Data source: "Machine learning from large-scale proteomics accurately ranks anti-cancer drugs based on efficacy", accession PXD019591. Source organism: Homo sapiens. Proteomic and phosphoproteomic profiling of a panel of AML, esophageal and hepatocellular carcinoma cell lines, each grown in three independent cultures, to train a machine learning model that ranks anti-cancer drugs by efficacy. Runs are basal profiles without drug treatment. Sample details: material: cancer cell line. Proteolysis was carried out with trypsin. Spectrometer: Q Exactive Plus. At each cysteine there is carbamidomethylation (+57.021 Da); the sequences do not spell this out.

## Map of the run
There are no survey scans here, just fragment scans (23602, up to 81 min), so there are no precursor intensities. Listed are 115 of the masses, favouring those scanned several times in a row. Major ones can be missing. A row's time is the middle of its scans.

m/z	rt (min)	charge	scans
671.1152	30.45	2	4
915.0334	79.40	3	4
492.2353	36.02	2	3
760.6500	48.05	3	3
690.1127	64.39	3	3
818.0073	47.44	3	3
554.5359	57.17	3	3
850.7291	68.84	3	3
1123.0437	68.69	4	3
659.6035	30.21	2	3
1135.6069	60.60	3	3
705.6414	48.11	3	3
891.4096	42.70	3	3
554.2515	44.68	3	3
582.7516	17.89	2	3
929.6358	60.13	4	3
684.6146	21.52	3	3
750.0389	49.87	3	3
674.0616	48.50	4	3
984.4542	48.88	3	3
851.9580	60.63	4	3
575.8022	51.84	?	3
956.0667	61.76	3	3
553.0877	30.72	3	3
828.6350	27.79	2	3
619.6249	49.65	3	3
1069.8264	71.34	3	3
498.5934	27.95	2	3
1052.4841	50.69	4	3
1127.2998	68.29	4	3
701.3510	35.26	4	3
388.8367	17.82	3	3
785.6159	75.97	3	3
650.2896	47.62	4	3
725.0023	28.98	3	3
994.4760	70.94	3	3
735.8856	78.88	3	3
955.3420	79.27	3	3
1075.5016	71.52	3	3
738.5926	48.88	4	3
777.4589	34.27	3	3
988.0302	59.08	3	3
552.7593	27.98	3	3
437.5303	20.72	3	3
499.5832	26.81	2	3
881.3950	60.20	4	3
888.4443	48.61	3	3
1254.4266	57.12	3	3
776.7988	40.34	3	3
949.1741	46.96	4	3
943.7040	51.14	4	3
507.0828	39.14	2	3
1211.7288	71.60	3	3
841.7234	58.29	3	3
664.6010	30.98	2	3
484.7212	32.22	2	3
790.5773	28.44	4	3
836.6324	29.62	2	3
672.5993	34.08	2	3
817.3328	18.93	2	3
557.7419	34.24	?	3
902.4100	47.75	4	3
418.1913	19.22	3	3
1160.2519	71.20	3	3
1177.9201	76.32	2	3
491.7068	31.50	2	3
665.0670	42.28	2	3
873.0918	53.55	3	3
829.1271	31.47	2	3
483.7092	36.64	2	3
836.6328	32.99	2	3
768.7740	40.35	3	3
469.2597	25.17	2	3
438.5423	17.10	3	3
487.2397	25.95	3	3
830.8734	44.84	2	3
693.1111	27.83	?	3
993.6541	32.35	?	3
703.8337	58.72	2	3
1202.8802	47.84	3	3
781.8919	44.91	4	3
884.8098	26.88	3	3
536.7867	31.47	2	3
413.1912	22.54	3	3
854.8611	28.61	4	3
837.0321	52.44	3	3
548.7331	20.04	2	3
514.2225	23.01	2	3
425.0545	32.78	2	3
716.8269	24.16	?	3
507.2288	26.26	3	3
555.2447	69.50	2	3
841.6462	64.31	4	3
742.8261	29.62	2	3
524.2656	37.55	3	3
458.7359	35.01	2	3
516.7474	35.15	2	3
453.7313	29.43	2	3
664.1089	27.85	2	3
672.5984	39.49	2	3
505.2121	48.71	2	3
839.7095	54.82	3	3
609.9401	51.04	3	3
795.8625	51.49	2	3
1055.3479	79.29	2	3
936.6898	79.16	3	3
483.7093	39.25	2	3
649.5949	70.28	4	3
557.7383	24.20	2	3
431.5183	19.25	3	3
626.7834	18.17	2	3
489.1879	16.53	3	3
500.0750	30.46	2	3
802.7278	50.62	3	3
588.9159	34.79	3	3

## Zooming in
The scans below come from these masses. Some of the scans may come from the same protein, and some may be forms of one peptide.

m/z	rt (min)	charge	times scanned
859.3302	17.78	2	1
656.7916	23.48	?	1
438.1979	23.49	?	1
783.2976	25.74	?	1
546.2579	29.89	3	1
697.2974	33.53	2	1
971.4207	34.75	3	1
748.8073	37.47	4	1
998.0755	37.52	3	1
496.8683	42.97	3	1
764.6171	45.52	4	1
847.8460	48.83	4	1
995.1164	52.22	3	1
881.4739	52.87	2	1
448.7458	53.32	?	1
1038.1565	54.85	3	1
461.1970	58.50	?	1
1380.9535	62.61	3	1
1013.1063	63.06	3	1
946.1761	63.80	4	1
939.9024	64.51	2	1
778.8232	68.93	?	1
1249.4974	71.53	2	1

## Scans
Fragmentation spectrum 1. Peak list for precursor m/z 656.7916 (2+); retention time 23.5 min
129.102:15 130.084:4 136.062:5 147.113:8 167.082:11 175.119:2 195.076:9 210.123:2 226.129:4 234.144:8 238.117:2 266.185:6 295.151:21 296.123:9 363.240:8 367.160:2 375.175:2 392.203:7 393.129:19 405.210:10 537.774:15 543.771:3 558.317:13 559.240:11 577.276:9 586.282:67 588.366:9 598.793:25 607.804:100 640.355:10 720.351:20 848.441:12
Leading candidate: AS(ph)PEKDSLGNSK
Conf.: confident
Next best: -
From: Homeobox protein Hox-A10 (HOXA10, P31260)
Explained peaks: 129.102 (y1-18), 130.084 (y1-17), 147.113 (y1), 234.144 (y2), 238.117 (b3-98), 367.160 (b4-98), 405.210 (y4), 537.774 (y10^2), 607.804 (p-98^2), 720.351 (y7), 848.441 (y8)

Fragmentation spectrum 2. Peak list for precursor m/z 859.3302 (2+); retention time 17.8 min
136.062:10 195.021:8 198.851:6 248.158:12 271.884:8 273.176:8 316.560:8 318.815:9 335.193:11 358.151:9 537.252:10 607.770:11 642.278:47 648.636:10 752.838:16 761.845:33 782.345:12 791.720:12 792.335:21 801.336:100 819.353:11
Leading candidate: GSSSSS(ph)PEHSASSDSTK
Conf.: possible
Next best: GSSSSSPEHS(ph)ASSDSTK - unlikely; GSSSSSPEHSAS(ph)SDSTK - unlikely; GSSSS(ph)SPEHSASSDSTK - unlikely
From: Ubiquitin carboxyl-terminal hydrolase 36 (USP36, Q9P275), if the peptide is right
Explained peaks, assuming the first: 248.158 (y2), 335.193 (y3), 537.252 (y5), 607.770 (y12-98^2), 782.345 (y8)

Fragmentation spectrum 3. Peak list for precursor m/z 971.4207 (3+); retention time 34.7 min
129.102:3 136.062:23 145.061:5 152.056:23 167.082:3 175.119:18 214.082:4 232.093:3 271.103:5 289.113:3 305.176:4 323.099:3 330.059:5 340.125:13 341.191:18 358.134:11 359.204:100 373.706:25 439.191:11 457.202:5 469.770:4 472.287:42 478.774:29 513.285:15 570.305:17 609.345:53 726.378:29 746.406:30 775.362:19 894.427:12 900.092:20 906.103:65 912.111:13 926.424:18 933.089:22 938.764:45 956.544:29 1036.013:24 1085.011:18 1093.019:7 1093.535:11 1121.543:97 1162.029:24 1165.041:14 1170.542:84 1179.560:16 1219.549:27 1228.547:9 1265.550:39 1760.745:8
Leading candidate: SGSGSVGNGSSRYS(ph)PSQNS(ph)PIHHIPSR
Conf.: likely
Next best: SGSGSVGNGS(ph)SRYSPSQNS(ph)PIHHIPSR - unlikely; SGSGSVGNGSS(ph)RYSPSQNS(ph)PIHHIPSR - unlikely
From: Bcl-2-associated transcription factor 1 (BCLAF1, Q9NYF8)
Explained peaks, assuming the first: 145.061 (b2), 175.119 (y1), 214.082 (b3-18), 232.093 (b3), 271.103 (b4-18), 289.113 (b4), 305.176 (y5^2), 341.191 (y3-18), 358.134 (b5-18), 359.204 (y3), 373.706 (y6^2), 457.202 (b6-18), 469.770 (y8-18^2), 472.287 (y4), 478.774 (y8^2), 513.285 (y9-98^2), 570.305 (y10-98^2), 609.345 (y5), 726.378 (y13-98^2), 746.406 (y6), 775.362 (y13^2), 938.764 (p-98^3), 956.544 (y8), 1085.011 (y19-98^2), 1170.542 (y21-98^2), 1228.547 (b24-98^2), 1265.550 (b14-98)

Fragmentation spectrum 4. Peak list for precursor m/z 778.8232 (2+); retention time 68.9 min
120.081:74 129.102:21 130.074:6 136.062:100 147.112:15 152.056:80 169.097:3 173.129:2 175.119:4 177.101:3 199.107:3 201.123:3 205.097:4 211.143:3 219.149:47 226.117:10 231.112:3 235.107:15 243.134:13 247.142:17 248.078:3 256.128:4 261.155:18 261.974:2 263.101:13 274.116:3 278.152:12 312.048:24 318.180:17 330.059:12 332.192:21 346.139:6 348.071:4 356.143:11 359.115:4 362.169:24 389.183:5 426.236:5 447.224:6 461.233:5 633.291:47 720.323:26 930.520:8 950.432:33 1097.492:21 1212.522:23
Leading candidate: VFDFT(ph)FSPEEMK
Conf.: probable
Next best: -
From: Aldo-keto reductase family 1 member A1 (AKR1A1, P14550)
Explained peaks: 120.081 (imm. F), 129.102 (y1-18), 147.112 (y1), 219.149 (a2), 235.107 (internal FS), 247.142 (b2), 263.101 (internal FD), 278.152 (y2), 356.143 (internal PEE), 362.169 (b3), 389.183 (y3-18), 633.291 (y5), 720.323 (y6), 950.432 (y8-98), 1097.492 (y9-98), 1212.522 (y10-98)

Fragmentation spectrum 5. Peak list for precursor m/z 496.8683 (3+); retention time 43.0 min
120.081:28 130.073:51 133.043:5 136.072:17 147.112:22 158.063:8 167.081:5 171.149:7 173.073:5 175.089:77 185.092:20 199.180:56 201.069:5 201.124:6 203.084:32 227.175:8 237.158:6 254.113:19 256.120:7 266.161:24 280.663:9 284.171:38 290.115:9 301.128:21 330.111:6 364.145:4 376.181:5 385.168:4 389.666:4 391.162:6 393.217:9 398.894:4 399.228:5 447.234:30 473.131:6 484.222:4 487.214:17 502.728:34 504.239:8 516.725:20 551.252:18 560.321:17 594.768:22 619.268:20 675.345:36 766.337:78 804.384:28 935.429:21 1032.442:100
Leading candidate: MASPS(ph)MEDLYHK
Conf.: confident
Next best: -
From: Cell division cycle and apoptosis regulator protein 1 (CCAR1, Q8IX12)
Explained peaks: 147.112 (y1), 175.089 (a2), 203.084 (b2), 266.161 (y2-18), 280.663 (y4^2), 284.171 (y2), 290.115 (b3), 447.234 (y3), 502.728 (y8-98^2), 551.252 (y9-98^2), 560.321 (y4), 594.768 (y10-98^2), 675.345 (y5), 804.384 (y6), 935.429 (y7)

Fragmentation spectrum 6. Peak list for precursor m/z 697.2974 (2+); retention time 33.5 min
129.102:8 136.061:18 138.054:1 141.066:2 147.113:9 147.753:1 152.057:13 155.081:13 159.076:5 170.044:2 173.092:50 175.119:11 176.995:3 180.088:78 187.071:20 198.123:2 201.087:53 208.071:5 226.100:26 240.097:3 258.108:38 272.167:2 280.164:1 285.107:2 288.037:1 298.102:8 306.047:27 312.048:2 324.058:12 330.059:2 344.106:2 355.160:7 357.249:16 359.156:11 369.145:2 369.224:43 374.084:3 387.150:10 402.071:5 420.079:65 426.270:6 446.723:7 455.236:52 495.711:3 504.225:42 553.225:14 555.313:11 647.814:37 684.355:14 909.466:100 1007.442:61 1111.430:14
Leading candidate: AEGEPQEES(ph)PLK
Conf.: confident
Next best: -
From: Bcl-2-associated transcription factor 1 (BCLAF1, Q9NYF8)
Explained peaks: 129.102 (y1-18), 147.113 (y1), 159.076 (internal EG-28), 173.092 (a2), 187.071 (internal EG), 201.087 (b2), 240.097 (b3-18), 258.108 (b3), 355.160 (internal EPQ), 357.249 (y3), 359.156 (a4), 387.150 (b4), 426.270 (y4-98), 455.236 (y8-98^2), 495.711 (y8-17^2), 504.225 (y8^2), 555.313 (y5-98), 684.355 (y6-98), 909.466 (y8-98), 1007.442 (y8)

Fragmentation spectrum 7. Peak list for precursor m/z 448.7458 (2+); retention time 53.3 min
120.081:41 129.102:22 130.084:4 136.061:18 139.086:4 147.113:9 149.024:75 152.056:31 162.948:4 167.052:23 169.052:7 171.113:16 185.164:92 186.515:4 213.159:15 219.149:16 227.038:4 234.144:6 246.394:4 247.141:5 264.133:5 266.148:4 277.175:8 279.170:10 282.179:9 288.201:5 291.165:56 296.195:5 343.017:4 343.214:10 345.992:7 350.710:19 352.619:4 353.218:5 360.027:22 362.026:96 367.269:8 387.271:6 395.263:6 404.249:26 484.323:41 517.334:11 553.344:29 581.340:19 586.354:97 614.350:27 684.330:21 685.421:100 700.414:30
Leading candidate: LVS(ph)LIGSK
Conf.: confident
Next best: -
From: Proteasome subunit alpha type-1 (PSMA1, P25786)
Explained peaks: 129.102 (y1-18), 130.084 (y1-17), 147.113 (y1), 171.113 (internal IG), 185.164 (a2), 213.159 (b2), 234.144 (y2), 282.179 (b3-98), 291.165 (y3), 343.214 (y7-98^2), 395.263 (b4-98), 404.249 (y4), 517.334 (y5), 586.354 (y6-98), 684.330 (y6), 685.421 (y7-98)

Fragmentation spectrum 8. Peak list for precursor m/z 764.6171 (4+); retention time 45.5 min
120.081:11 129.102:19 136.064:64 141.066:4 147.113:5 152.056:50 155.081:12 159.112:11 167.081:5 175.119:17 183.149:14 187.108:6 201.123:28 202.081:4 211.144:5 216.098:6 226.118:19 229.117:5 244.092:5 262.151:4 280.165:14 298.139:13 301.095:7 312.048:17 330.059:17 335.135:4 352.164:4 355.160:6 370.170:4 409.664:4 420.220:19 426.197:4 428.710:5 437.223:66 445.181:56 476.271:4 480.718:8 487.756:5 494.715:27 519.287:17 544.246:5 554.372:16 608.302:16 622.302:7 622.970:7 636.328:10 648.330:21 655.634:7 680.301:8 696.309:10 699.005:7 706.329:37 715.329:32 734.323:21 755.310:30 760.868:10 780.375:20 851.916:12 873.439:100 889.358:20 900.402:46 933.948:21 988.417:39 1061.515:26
Leading candidate: RHT(ph)VEDAVVSQGPEAAGPLSTPQEVSASR
Conf.: confident
Next best: -
From: Ankyrin repeat domain-containing protein 27 (ANKRD27, Q96NW4)
Explained peaks: 155.081 (internal GP), 159.112 (internal VS-28), 175.119 (y1), 183.149 (internal PL-28), 187.108 (internal VS), 201.123 (internal LS), 211.144 (internal PL), 216.098 (internal SQ), 226.118 (internal PQ), 229.117 (internal VE), 262.151 (y2), 298.139 (internal PEA), 355.160 (internal PQE), 370.170 (internal SQGP), 409.664 (b6^2), 420.220 (y4), 426.197 (internal PEAAG), 428.710 (y8-17^2), 437.223 (y8^2), 445.181 (b7^2), 476.271 (b4-98), 494.715 (b8^2), 519.287 (y5), 544.246 (b9^2), 636.328 (y12^2), 648.330 (y6), 680.301 (b12^2), 873.439 (y8), 889.358 (b7), 988.417 (b8), 1061.515 (y10)

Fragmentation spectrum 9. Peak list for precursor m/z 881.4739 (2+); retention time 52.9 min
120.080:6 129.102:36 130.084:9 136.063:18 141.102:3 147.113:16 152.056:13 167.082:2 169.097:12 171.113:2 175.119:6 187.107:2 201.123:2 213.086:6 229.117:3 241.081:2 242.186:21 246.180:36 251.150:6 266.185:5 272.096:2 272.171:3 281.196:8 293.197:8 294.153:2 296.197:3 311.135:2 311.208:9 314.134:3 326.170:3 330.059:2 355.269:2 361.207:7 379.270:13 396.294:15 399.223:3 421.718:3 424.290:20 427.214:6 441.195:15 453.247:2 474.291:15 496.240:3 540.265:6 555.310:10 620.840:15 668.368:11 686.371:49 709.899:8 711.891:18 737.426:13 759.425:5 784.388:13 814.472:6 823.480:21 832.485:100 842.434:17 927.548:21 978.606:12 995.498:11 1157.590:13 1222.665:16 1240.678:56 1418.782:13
Leading candidate: KLS(ph)LPTDLKPDLDVK
Conf.: confident
Next best: -
From: Syntaxin-binding protein 5 (STXBP5, Q5T5C0)
Explained peaks: 129.102 (y1-18), 130.084 (y1-17), 147.113 (y1), 201.123 (internal DL-28), 213.086 (internal PD), 229.117 (internal DL), 242.186 (b2), 246.180 (y2), 311.208 (b3-98), 314.134 (internal PTD), 326.170 (internal PDL), 361.207 (y3), 399.223 (y7-17^2), 424.290 (b4-98), 427.214 (internal LPTD), 441.195 (internal PDLD), 474.291 (y4), 540.265 (internal PDLDV), 555.310 (internal PTDLK), 620.840 (y11^2), 686.371 (y6), 709.899 (b13-98^2), 711.891 (y13-98^2), 759.425 (b14-98^2), 814.472 (y7), 832.485 (p-98^2), 927.548 (y8), 1222.665 (y11-18), 1240.678 (y11), 1418.782 (b13-98)

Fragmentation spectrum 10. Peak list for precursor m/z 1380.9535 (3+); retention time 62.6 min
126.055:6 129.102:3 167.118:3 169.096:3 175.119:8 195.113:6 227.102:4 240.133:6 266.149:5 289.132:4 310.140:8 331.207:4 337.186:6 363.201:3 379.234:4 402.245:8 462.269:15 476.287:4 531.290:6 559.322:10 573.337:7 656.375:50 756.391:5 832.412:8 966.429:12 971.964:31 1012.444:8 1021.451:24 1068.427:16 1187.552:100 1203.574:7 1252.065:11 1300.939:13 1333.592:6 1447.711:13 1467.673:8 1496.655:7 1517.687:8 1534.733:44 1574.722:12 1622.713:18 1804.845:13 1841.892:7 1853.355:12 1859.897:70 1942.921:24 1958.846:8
Leading candidate: AAPPPPALT(ph)PDSQTVDSSCKT(ph)PEVSFLPEEATEEAGVR
Conf.: unlikely
Next best: AAPPPPALT(ph)PDSQTVDSS(ph)CKTPEVSFLPEEATEEAGVR - unlikely; AAPPPPALT(ph)PDSQTVDS(ph)SCKTPEVSFLPEEATEEAGVR - unlikely; AAPPPPALTPDS(ph)QTVDSSCKT(ph)PEVSFLPEEATEEAGVR - unlikely
From: Splicing factor, arginine/serine-rich 19 (SCAF1, Q9H7N4), if the peptide is right
Explained peaks, assuming the first: 167.118 (internal PP-28), 169.096 (internal AP), 175.119 (y1), 195.113 (internal PP), 227.102 (internal PE), 240.133 (b3), 266.149 (y5^2), 289.132 (internal CK), 331.207 (y3), 337.186 (b4), 363.201 (internal APPP), 379.234 (internal PPAL), 402.245 (y4), 476.287 (internal PPPAL), 531.290 (b6), 573.337 (internal PPPPAL), 832.412 (y8), 971.964 (y18-98^2), 1012.444 (y18-17^2), 1187.552 (y11), 1252.065 (y22^2), 1333.592 (y36^3), 1447.711 (y13), 1534.733 (y14), 1841.892 (y17-18), 1859.897 (y17), 1942.921 (y18-98)

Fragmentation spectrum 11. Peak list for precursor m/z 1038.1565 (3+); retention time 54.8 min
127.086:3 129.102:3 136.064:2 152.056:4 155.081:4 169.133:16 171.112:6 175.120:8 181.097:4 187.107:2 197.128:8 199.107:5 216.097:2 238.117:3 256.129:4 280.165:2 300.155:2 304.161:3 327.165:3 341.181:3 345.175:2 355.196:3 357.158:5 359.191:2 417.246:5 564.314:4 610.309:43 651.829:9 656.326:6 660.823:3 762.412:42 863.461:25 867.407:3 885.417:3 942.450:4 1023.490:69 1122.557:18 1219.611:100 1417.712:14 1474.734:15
Leading candidate: VSGTLDT(ph)PEKTVDSQGPTPVCTPTFLER
Conf.: likely
Next best: VSGTLDTPEKTVDS(ph)QGPTPVCTPTFLER - unlikely; VSGTLDTPEKT(ph)VDSQGPTPVCTPTFLER - unlikely
From: MKI67 FHA domain-interacting nucleolar phosphoprotein (NIFK, Q9BYG3)
Explained peaks, assuming the first: 127.086 (internal GP-28), 155.081 (internal GP), 169.133 (internal PV-28), 171.112 (internal PT-28), 175.120 (y1), 181.097 (internal PT-18), 187.107 (b2), 197.128 (internal PV), 199.107 (internal PT), 216.097 (internal SQ), 238.117 (internal GPT-18), 256.129 (internal GPT), 300.155 (internal TPT), 304.161 (y2), 327.165 (b4-18), 341.181 (internal EKT-18), 345.175 (b4), 355.196 (internal PEK), 357.158 (internal PVC), 359.191 (internal EKT), 417.246 (y3), 564.314 (y4), 610.309 (y10^2), 651.829 (y11-18^2), 656.326 (b7-98), 762.412 (y6), 863.461 (y7), 1023.490 (y8), 1122.557 (y9), 1219.611 (y10), 1417.712 (y12), 1474.734 (y13)

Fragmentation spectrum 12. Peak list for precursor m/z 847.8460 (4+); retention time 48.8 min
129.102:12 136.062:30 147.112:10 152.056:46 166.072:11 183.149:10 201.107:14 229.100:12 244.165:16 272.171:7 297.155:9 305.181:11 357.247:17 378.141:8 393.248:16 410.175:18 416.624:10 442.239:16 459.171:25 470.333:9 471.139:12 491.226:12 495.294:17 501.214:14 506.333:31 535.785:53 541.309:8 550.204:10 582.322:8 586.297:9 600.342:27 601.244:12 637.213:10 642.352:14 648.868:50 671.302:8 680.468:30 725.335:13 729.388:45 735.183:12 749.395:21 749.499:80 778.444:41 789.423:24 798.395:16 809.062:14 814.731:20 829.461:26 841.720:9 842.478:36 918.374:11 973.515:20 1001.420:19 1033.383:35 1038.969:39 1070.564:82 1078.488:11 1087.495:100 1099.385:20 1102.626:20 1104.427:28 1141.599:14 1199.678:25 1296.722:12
Leading candidate: S(ph)PHS(ph)PS(ph)PIATPPSQSSSCSDAPMLSTVHSAK
Conf.: probable
Next best: -
From: Bcl-2-associated transcription factor 1 (BCLAF1, Q9NYF8)
Explained peaks: 129.102 (y1-18), 147.112 (y1), 305.181 (y3), 378.141 (internal S(ph)PI), 416.624 (b7-98^2), 442.239 (y4), 471.139 (b4-98), 535.785 (y10^2), 541.309 (y5), 642.352 (y6), 725.335 (y21^3), 729.388 (y7), 735.183 (b6-98), 842.478 (y8), 973.515 (y9), 1038.969 (y20^2), 1070.564 (y10), 1078.488 (y21-18^2), 1087.495 (y21^2), 1141.599 (y11)

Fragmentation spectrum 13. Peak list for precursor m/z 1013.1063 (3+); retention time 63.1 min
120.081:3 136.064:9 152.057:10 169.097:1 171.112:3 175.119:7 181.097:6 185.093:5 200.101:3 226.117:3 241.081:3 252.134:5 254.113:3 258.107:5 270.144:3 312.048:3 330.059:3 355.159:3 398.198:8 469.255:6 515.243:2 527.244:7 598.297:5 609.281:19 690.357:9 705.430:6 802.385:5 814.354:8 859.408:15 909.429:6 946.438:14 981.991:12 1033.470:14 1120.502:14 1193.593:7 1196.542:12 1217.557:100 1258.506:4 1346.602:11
Leading candidate: AIGSGESET(ph)PPSTPTAQEPSSSGGFEFFR
Conf.: possible
Next best: AIGSGESETPPST(ph)PTAQEPSSSGGFEFFR - unlikely; AIGSGES(ph)ETPPSTPTAQEPSSSGGFEFFR - unlikely; AIGSGESETPPS(ph)TPTAQEPSSSGGFEFFR - unlikely
From: Guanine nucleotide exchange factor subunit RIC1 (RIC1, Q4ADV7)
Explained peaks, assuming the first: 120.081 (imm. F), 171.112 (internal IG), 175.119 (y1), 185.093 (internal PS), 200.101 (internal AQ), 252.134 (internal PTA-18), 258.107 (internal QE), 270.144 (internal PTA), 355.159 (internal QEP), 469.255 (y3), 515.243 (b6), 527.244 (internal PTAQE), 598.297 (y4), 609.281 (y11^2), 802.385 (y6), 814.354 (b9-98), 859.408 (y7), 946.438 (y8), 1033.470 (y9), 1120.502 (y10), 1196.542 (b13-98), 1217.557 (y11), 1346.602 (y12)

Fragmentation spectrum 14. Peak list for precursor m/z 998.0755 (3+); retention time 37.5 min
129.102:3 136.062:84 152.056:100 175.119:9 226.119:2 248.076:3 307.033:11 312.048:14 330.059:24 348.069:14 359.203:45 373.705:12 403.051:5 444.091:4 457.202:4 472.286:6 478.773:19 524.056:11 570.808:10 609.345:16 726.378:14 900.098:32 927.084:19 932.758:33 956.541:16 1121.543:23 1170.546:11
Leading candidate: SGS(ph)GSVGNGSSRYS(ph)PSQNS(ph)PIHHIPSR
Conf.: unlikely
Next best: SGSGS(ph)VGNGSSRYS(ph)PSQNS(ph)PIHHIPSR - unlikely; S(ph)GSGSVGNGSSRYS(ph)PSQNS(ph)PIHHIPSR - unlikely; SGSGSVGNGS(ph)SRYS(ph)PSQNS(ph)PIHHIPSR - unlikely
From: Bcl-2-associated transcription factor 1 (BCLAF1, Q9NYF8), if the peptide is right
Explained peaks, assuming the first: 175.119 (y1), 359.203 (y3), 373.705 (y6^2), 457.202 (b6-98), 472.286 (y4), 478.773 (y8^2), 609.345 (y5), 726.378 (y13-98^2), 956.541 (y8)

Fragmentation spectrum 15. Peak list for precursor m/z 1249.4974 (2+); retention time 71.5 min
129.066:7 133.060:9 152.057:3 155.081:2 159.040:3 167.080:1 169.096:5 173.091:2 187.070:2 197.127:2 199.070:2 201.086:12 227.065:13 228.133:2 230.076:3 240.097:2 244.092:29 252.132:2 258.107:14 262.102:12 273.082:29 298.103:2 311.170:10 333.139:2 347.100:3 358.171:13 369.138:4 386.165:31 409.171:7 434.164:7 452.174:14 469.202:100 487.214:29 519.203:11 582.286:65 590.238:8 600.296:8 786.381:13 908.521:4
Leading candidate: not identified

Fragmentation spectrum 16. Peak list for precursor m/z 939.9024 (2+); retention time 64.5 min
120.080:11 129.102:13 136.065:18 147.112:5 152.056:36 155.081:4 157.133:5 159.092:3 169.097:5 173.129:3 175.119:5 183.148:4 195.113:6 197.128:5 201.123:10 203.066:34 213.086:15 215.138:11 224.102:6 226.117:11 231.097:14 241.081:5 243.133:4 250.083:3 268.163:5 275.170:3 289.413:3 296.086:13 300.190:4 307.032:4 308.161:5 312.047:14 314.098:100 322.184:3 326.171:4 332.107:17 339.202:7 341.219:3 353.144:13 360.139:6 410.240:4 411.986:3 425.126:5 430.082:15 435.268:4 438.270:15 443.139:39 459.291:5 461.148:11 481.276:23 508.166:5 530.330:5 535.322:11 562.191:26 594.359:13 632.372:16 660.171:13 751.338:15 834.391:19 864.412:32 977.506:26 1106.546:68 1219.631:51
Leading candidate: GSSPDVHALLEITEES(ph)D
Conf.: probable
Next best: -
From: Caveolae-associated protein 1 (CAVIN1, Q6NZI2)
Explained peaks: 203.066 (y2-98), 322.184 (internal HAL), 332.107 (y3-98), 360.139 (internal TEE), 430.082 (y3), 435.268 (internal HALL), 461.148 (y4-98), 562.191 (y5-98), 660.171 (y5), 751.338 (b8), 864.412 (b9), 977.506 (b10), 1106.546 (b11), 1219.631 (b12)

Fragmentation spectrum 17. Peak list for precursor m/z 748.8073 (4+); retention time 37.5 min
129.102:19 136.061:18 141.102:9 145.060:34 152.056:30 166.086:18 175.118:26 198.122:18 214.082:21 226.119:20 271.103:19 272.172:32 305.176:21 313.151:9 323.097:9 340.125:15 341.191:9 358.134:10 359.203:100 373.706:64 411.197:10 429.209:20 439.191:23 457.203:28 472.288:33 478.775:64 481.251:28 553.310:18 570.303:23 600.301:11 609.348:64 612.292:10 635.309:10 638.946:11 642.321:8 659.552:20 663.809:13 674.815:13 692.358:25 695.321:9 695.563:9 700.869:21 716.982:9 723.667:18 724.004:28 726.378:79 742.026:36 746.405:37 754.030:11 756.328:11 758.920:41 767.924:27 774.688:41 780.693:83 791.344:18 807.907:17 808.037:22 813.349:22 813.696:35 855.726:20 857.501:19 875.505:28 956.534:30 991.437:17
Leading candidate: unassigned

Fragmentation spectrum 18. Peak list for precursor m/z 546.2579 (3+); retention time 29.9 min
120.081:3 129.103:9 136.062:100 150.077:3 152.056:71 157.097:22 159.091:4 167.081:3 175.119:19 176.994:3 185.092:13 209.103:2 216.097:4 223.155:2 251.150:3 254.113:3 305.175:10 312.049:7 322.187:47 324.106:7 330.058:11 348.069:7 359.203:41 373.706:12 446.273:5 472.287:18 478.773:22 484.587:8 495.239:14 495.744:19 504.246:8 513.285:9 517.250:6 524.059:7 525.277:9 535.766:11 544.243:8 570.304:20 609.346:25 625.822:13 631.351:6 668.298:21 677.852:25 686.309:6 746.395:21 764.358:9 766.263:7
Leading candidate: SPSQNS(ph)PIHHIPSR
Conf.: confident
Next best: -
From: Bcl-2-associated transcription factor 1 (BCLAF1, Q9NYF8)
Explained peaks: 157.097 (a2), 167.081 (b2-18), 175.119 (y1), 185.092 (b2), 254.113 (b3-18), 305.175 (y5^2), 359.203 (y3), 373.706 (y6^2), 472.287 (y4), 478.773 (y8^2), 513.285 (y9-98^2), 517.250 (y13^3), 570.304 (y10-98^2), 609.346 (y5), 677.852 (y12-98^2)

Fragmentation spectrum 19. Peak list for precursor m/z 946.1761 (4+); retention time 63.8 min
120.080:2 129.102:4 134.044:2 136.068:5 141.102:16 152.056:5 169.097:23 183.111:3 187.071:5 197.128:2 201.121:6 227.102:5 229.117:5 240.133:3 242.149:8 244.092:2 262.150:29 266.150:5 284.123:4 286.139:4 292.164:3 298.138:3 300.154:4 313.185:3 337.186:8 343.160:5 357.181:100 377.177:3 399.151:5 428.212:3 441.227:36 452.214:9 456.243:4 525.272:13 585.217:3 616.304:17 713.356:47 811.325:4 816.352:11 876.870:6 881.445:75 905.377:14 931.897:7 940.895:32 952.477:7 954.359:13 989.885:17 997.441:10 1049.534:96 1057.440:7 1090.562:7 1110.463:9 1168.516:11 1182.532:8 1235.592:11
Leading candidate: APEGDDFLSLHAES(ph)DGEGALQVDLGEPAPAPPAADSR
Conf.: likely
Next best: APEGDDFLS(ph)LHAESDGEGALQVDLGEPAPAPPAADSR - unlikely
From: Splicing factor, arginine/serine-rich 19 (SCAF1, Q9H7N4)
Explained peaks, assuming the first: 120.080 (imm. F), 141.102 (a2), 169.097 (b2), 183.111 (internal LS-18), 187.071 (internal EG), 201.121 (internal LS), 227.102 (internal PE), 229.117 (internal DL), 240.133 (internal APA), 242.149 (internal LQ), 244.092 (internal GEG), 262.150 (y2), 266.150 (internal PAP), 284.123 (internal PEG), 286.139 (internal DLG), 298.138 (b3), 300.154 (internal LGE), 313.185 (internal ALQ), 337.186 (internal PAPA), 343.160 (internal QVD), 357.181 (y7^2), 377.177 (y3), 399.151 (internal PEGD), 441.227 (y9^2), 452.214 (internal PPAAD), 456.243 (internal LQVD), 525.272 (y11^2), 585.217 (b6), 616.304 (y6), 713.356 (y7), 876.870 (b17-98^2), 881.445 (y9), 905.377 (b18-98^2), 940.895 (b19-98^2), 952.477 (y10), 954.359 (b18^2), 989.885 (b19^2), 997.441 (b20-98^2), 1049.534 (y11), 1110.463 (b21^2), 1168.516 (b23-98^2), 1182.532 (b11), 1235.592 (y13)

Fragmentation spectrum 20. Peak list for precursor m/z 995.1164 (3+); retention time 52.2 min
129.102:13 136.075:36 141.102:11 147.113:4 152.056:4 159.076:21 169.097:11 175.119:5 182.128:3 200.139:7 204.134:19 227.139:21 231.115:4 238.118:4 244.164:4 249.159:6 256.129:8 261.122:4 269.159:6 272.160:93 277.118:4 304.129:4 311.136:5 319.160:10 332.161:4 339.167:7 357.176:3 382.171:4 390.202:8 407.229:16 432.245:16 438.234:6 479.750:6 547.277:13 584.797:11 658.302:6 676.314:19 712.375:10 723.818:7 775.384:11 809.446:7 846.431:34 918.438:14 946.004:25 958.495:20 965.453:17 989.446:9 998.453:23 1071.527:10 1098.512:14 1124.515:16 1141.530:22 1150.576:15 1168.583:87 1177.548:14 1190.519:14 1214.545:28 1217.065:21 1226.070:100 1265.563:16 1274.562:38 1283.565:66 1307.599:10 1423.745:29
Leading candidate: TGLYPASTVCPTREDS(ph)PPQAVEDLDGK
Conf.: probable
Next best: TGLYPASTVCPT(ph)REDSPPQAVEDLDGK - unlikely
From: Erythroid transcription factor (GATA1, P15976)
Explained peaks, assuming the first: 129.102 (y1-18), 136.075 (imm. Y), 141.102 (internal PA-28), 147.113 (y1), 159.076 (b2), 169.097 (internal PA), 204.134 (y2), 238.118 (internal PAS-18), 244.164 (a3), 256.129 (internal PAS), 261.122 (internal YP), 272.160 (b3), 319.160 (y3), 332.161 (internal YPA), 357.176 (internal PAST), 432.245 (y4), 547.277 (y5), 584.797 (y11^2), 658.302 (y6-18), 676.314 (y6), 775.384 (y7), 918.438 (y17-98^2), 989.446 (p-17^3), 998.453 (y18-98^2), 1071.527 (y10), 1098.512 (y20-98^2), 1150.576 (y11-18), 1168.583 (y11), 1177.548 (y22-98^2), 1226.070 (y23-98^2), 1307.599 (y24-98^2)

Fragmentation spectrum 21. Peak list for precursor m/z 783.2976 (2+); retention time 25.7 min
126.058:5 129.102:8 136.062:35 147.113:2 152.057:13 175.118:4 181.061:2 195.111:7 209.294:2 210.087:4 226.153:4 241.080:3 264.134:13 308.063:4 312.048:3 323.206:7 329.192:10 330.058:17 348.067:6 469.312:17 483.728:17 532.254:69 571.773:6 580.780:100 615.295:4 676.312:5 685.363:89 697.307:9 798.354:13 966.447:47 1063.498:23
Leading candidate: S(ph)AS(ph)PPPATSSSSSSR
Conf.: confident
Next best: -
From: Splicing factor, arginine/serine-rich 19 (SCAF1, Q9H7N4)
Explained peaks: 175.118 (y1), 195.111 (internal PP), 308.063 (b3-98), 483.728 (y10^2), 532.254 (y11^2), 571.773 (y12-18^2), 580.780 (y12^2), 615.295 (y13-98^2), 697.307 (y7), 798.354 (y8), 966.447 (y10), 1063.498 (y11)

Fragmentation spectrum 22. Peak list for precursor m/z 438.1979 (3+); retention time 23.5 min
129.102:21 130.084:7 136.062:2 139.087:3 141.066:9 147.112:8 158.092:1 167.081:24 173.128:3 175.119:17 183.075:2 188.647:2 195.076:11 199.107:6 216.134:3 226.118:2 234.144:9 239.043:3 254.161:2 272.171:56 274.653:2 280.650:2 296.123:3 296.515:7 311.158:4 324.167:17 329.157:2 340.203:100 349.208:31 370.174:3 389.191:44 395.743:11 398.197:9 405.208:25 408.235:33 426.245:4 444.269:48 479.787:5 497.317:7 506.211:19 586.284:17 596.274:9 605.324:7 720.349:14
The same neutral mass as scan 1, at another charge and at about the same time. Shared peaks include that scan's y1, y2, y4 and y7.
Leading candidate: AS(ph)PEKDSLGNSK
Conf.: probable
Next best: -
From: Homeobox protein Hox-A10 (HOXA10, P31260)
Explained peaks: 129.102 (y1-18), 130.084 (y1-17), 141.066 (b2-98), 147.112 (y1), 216.134 (y2-18), 234.144 (y2), 239.043 (b2), 405.208 (y4), 605.324 (y6), 720.349 (y7)

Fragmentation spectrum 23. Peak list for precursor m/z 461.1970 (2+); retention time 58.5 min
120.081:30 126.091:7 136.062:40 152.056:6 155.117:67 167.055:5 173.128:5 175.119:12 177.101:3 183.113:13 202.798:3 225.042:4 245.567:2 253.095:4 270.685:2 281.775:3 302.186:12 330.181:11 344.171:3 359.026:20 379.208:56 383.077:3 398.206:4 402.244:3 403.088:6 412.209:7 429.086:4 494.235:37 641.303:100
Leading candidate: S(ph)IFDGFR
Conf.: confident
Next best: -
From: UBX domain-containing protein 7 (UBXN7, O94888)
Explained peaks: 120.081 (imm. F), 175.119 (y1), 183.113 (b2-98), 253.095 (a2), 330.181 (b3-98), 379.208 (y3), 412.209 (p-98^2), 494.235 (y4), 641.303 (y5)

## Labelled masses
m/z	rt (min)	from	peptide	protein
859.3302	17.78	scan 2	GSSSSS(ph)PEHSASSDSTK (uncertain)	USP36, if the peptide is right
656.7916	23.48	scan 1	AS(ph)PEKDSLGNSK	HOXA10
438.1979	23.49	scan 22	AS(ph)PEKDSLGNSK	HOXA10
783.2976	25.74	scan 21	S(ph)AS(ph)PPPATSSSSSSR	SCAF1
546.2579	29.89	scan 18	SPSQNS(ph)PIHHIPSR	BCLAF1
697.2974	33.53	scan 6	AEGEPQEES(ph)PLK	BCLAF1
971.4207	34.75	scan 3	SGSGSVGNGSSRYS(ph)PSQNS(ph)PIHHIPSR (site uncertain)	BCLAF1
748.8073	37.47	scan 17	unknown	-
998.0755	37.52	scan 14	SGS(ph)GSVGNGSSRYS(ph)PSQNS(ph)PIHHIPSR (only a guess)	BCLAF1, if the peptide is right
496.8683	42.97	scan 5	MASPS(ph)MEDLYHK	CCAR1
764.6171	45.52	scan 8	RHT(ph)VEDAVVSQGPEAAGPLSTPQEVSASR	ANKRD27
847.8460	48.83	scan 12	S(ph)PHS(ph)PS(ph)PIATPPSQSSSCSDAPMLSTVHSAK	BCLAF1
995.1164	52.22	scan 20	TGLYPASTVCPTREDS(ph)PPQAVEDLDGK (site uncertain)	GATA1
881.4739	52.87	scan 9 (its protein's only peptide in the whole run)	KLS(ph)LPTDLKPDLDVK	STXBP5 (rests on one peptide)
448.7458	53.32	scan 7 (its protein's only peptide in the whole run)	LVS(ph)LIGSK	PSMA1 (rests on one peptide)
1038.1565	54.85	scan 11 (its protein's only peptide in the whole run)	VSGTLDT(ph)PEKTVDSQGPTPVCTPTFLER (site uncertain)	NIFK (rests on one peptide)
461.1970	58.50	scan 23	S(ph)IFDGFR	UBXN7
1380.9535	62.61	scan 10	AAPPPPALT(ph)PDSQTVDSSCKT(ph)PEVSFLPEEATEEAGVR (only a guess)	SCAF1, if the peptide is right
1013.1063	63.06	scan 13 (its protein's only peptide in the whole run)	AIGSGESET(ph)PPSTPTAQEPSSSGGFEFFR (site uncertain)	RIC1 (rests on one peptide)
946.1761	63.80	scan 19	APEGDDFLSLHAES(ph)DGEGALQVDLGEPAPAPPAADSR (site uncertain)	SCAF1
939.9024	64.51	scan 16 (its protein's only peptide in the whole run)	GSSPDVHALLEITEES(ph)D	CAVIN1 (rests on one peptide)
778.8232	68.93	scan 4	VFDFT(ph)FSPEEMK	AKR1A1
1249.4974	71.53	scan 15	unknown	-

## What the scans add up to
- Scans 3, 6, 12 and 18: 4 peptides of Bcl-2-associated transcription factor 1 (BCLAF1, Q9NYF8). These scans cover residues 169-180, 225-255 and 272-298 of its 920 residues. Scan 14 may belong here too.
- Scans 19 and 21: 2 peptides of Splicing factor, arginine/serine-rich 19 (SCAF1, Q9H7N4). These scans cover residues 440-476 and 612-626 of its 1312 residues. Scan 10 may belong here too.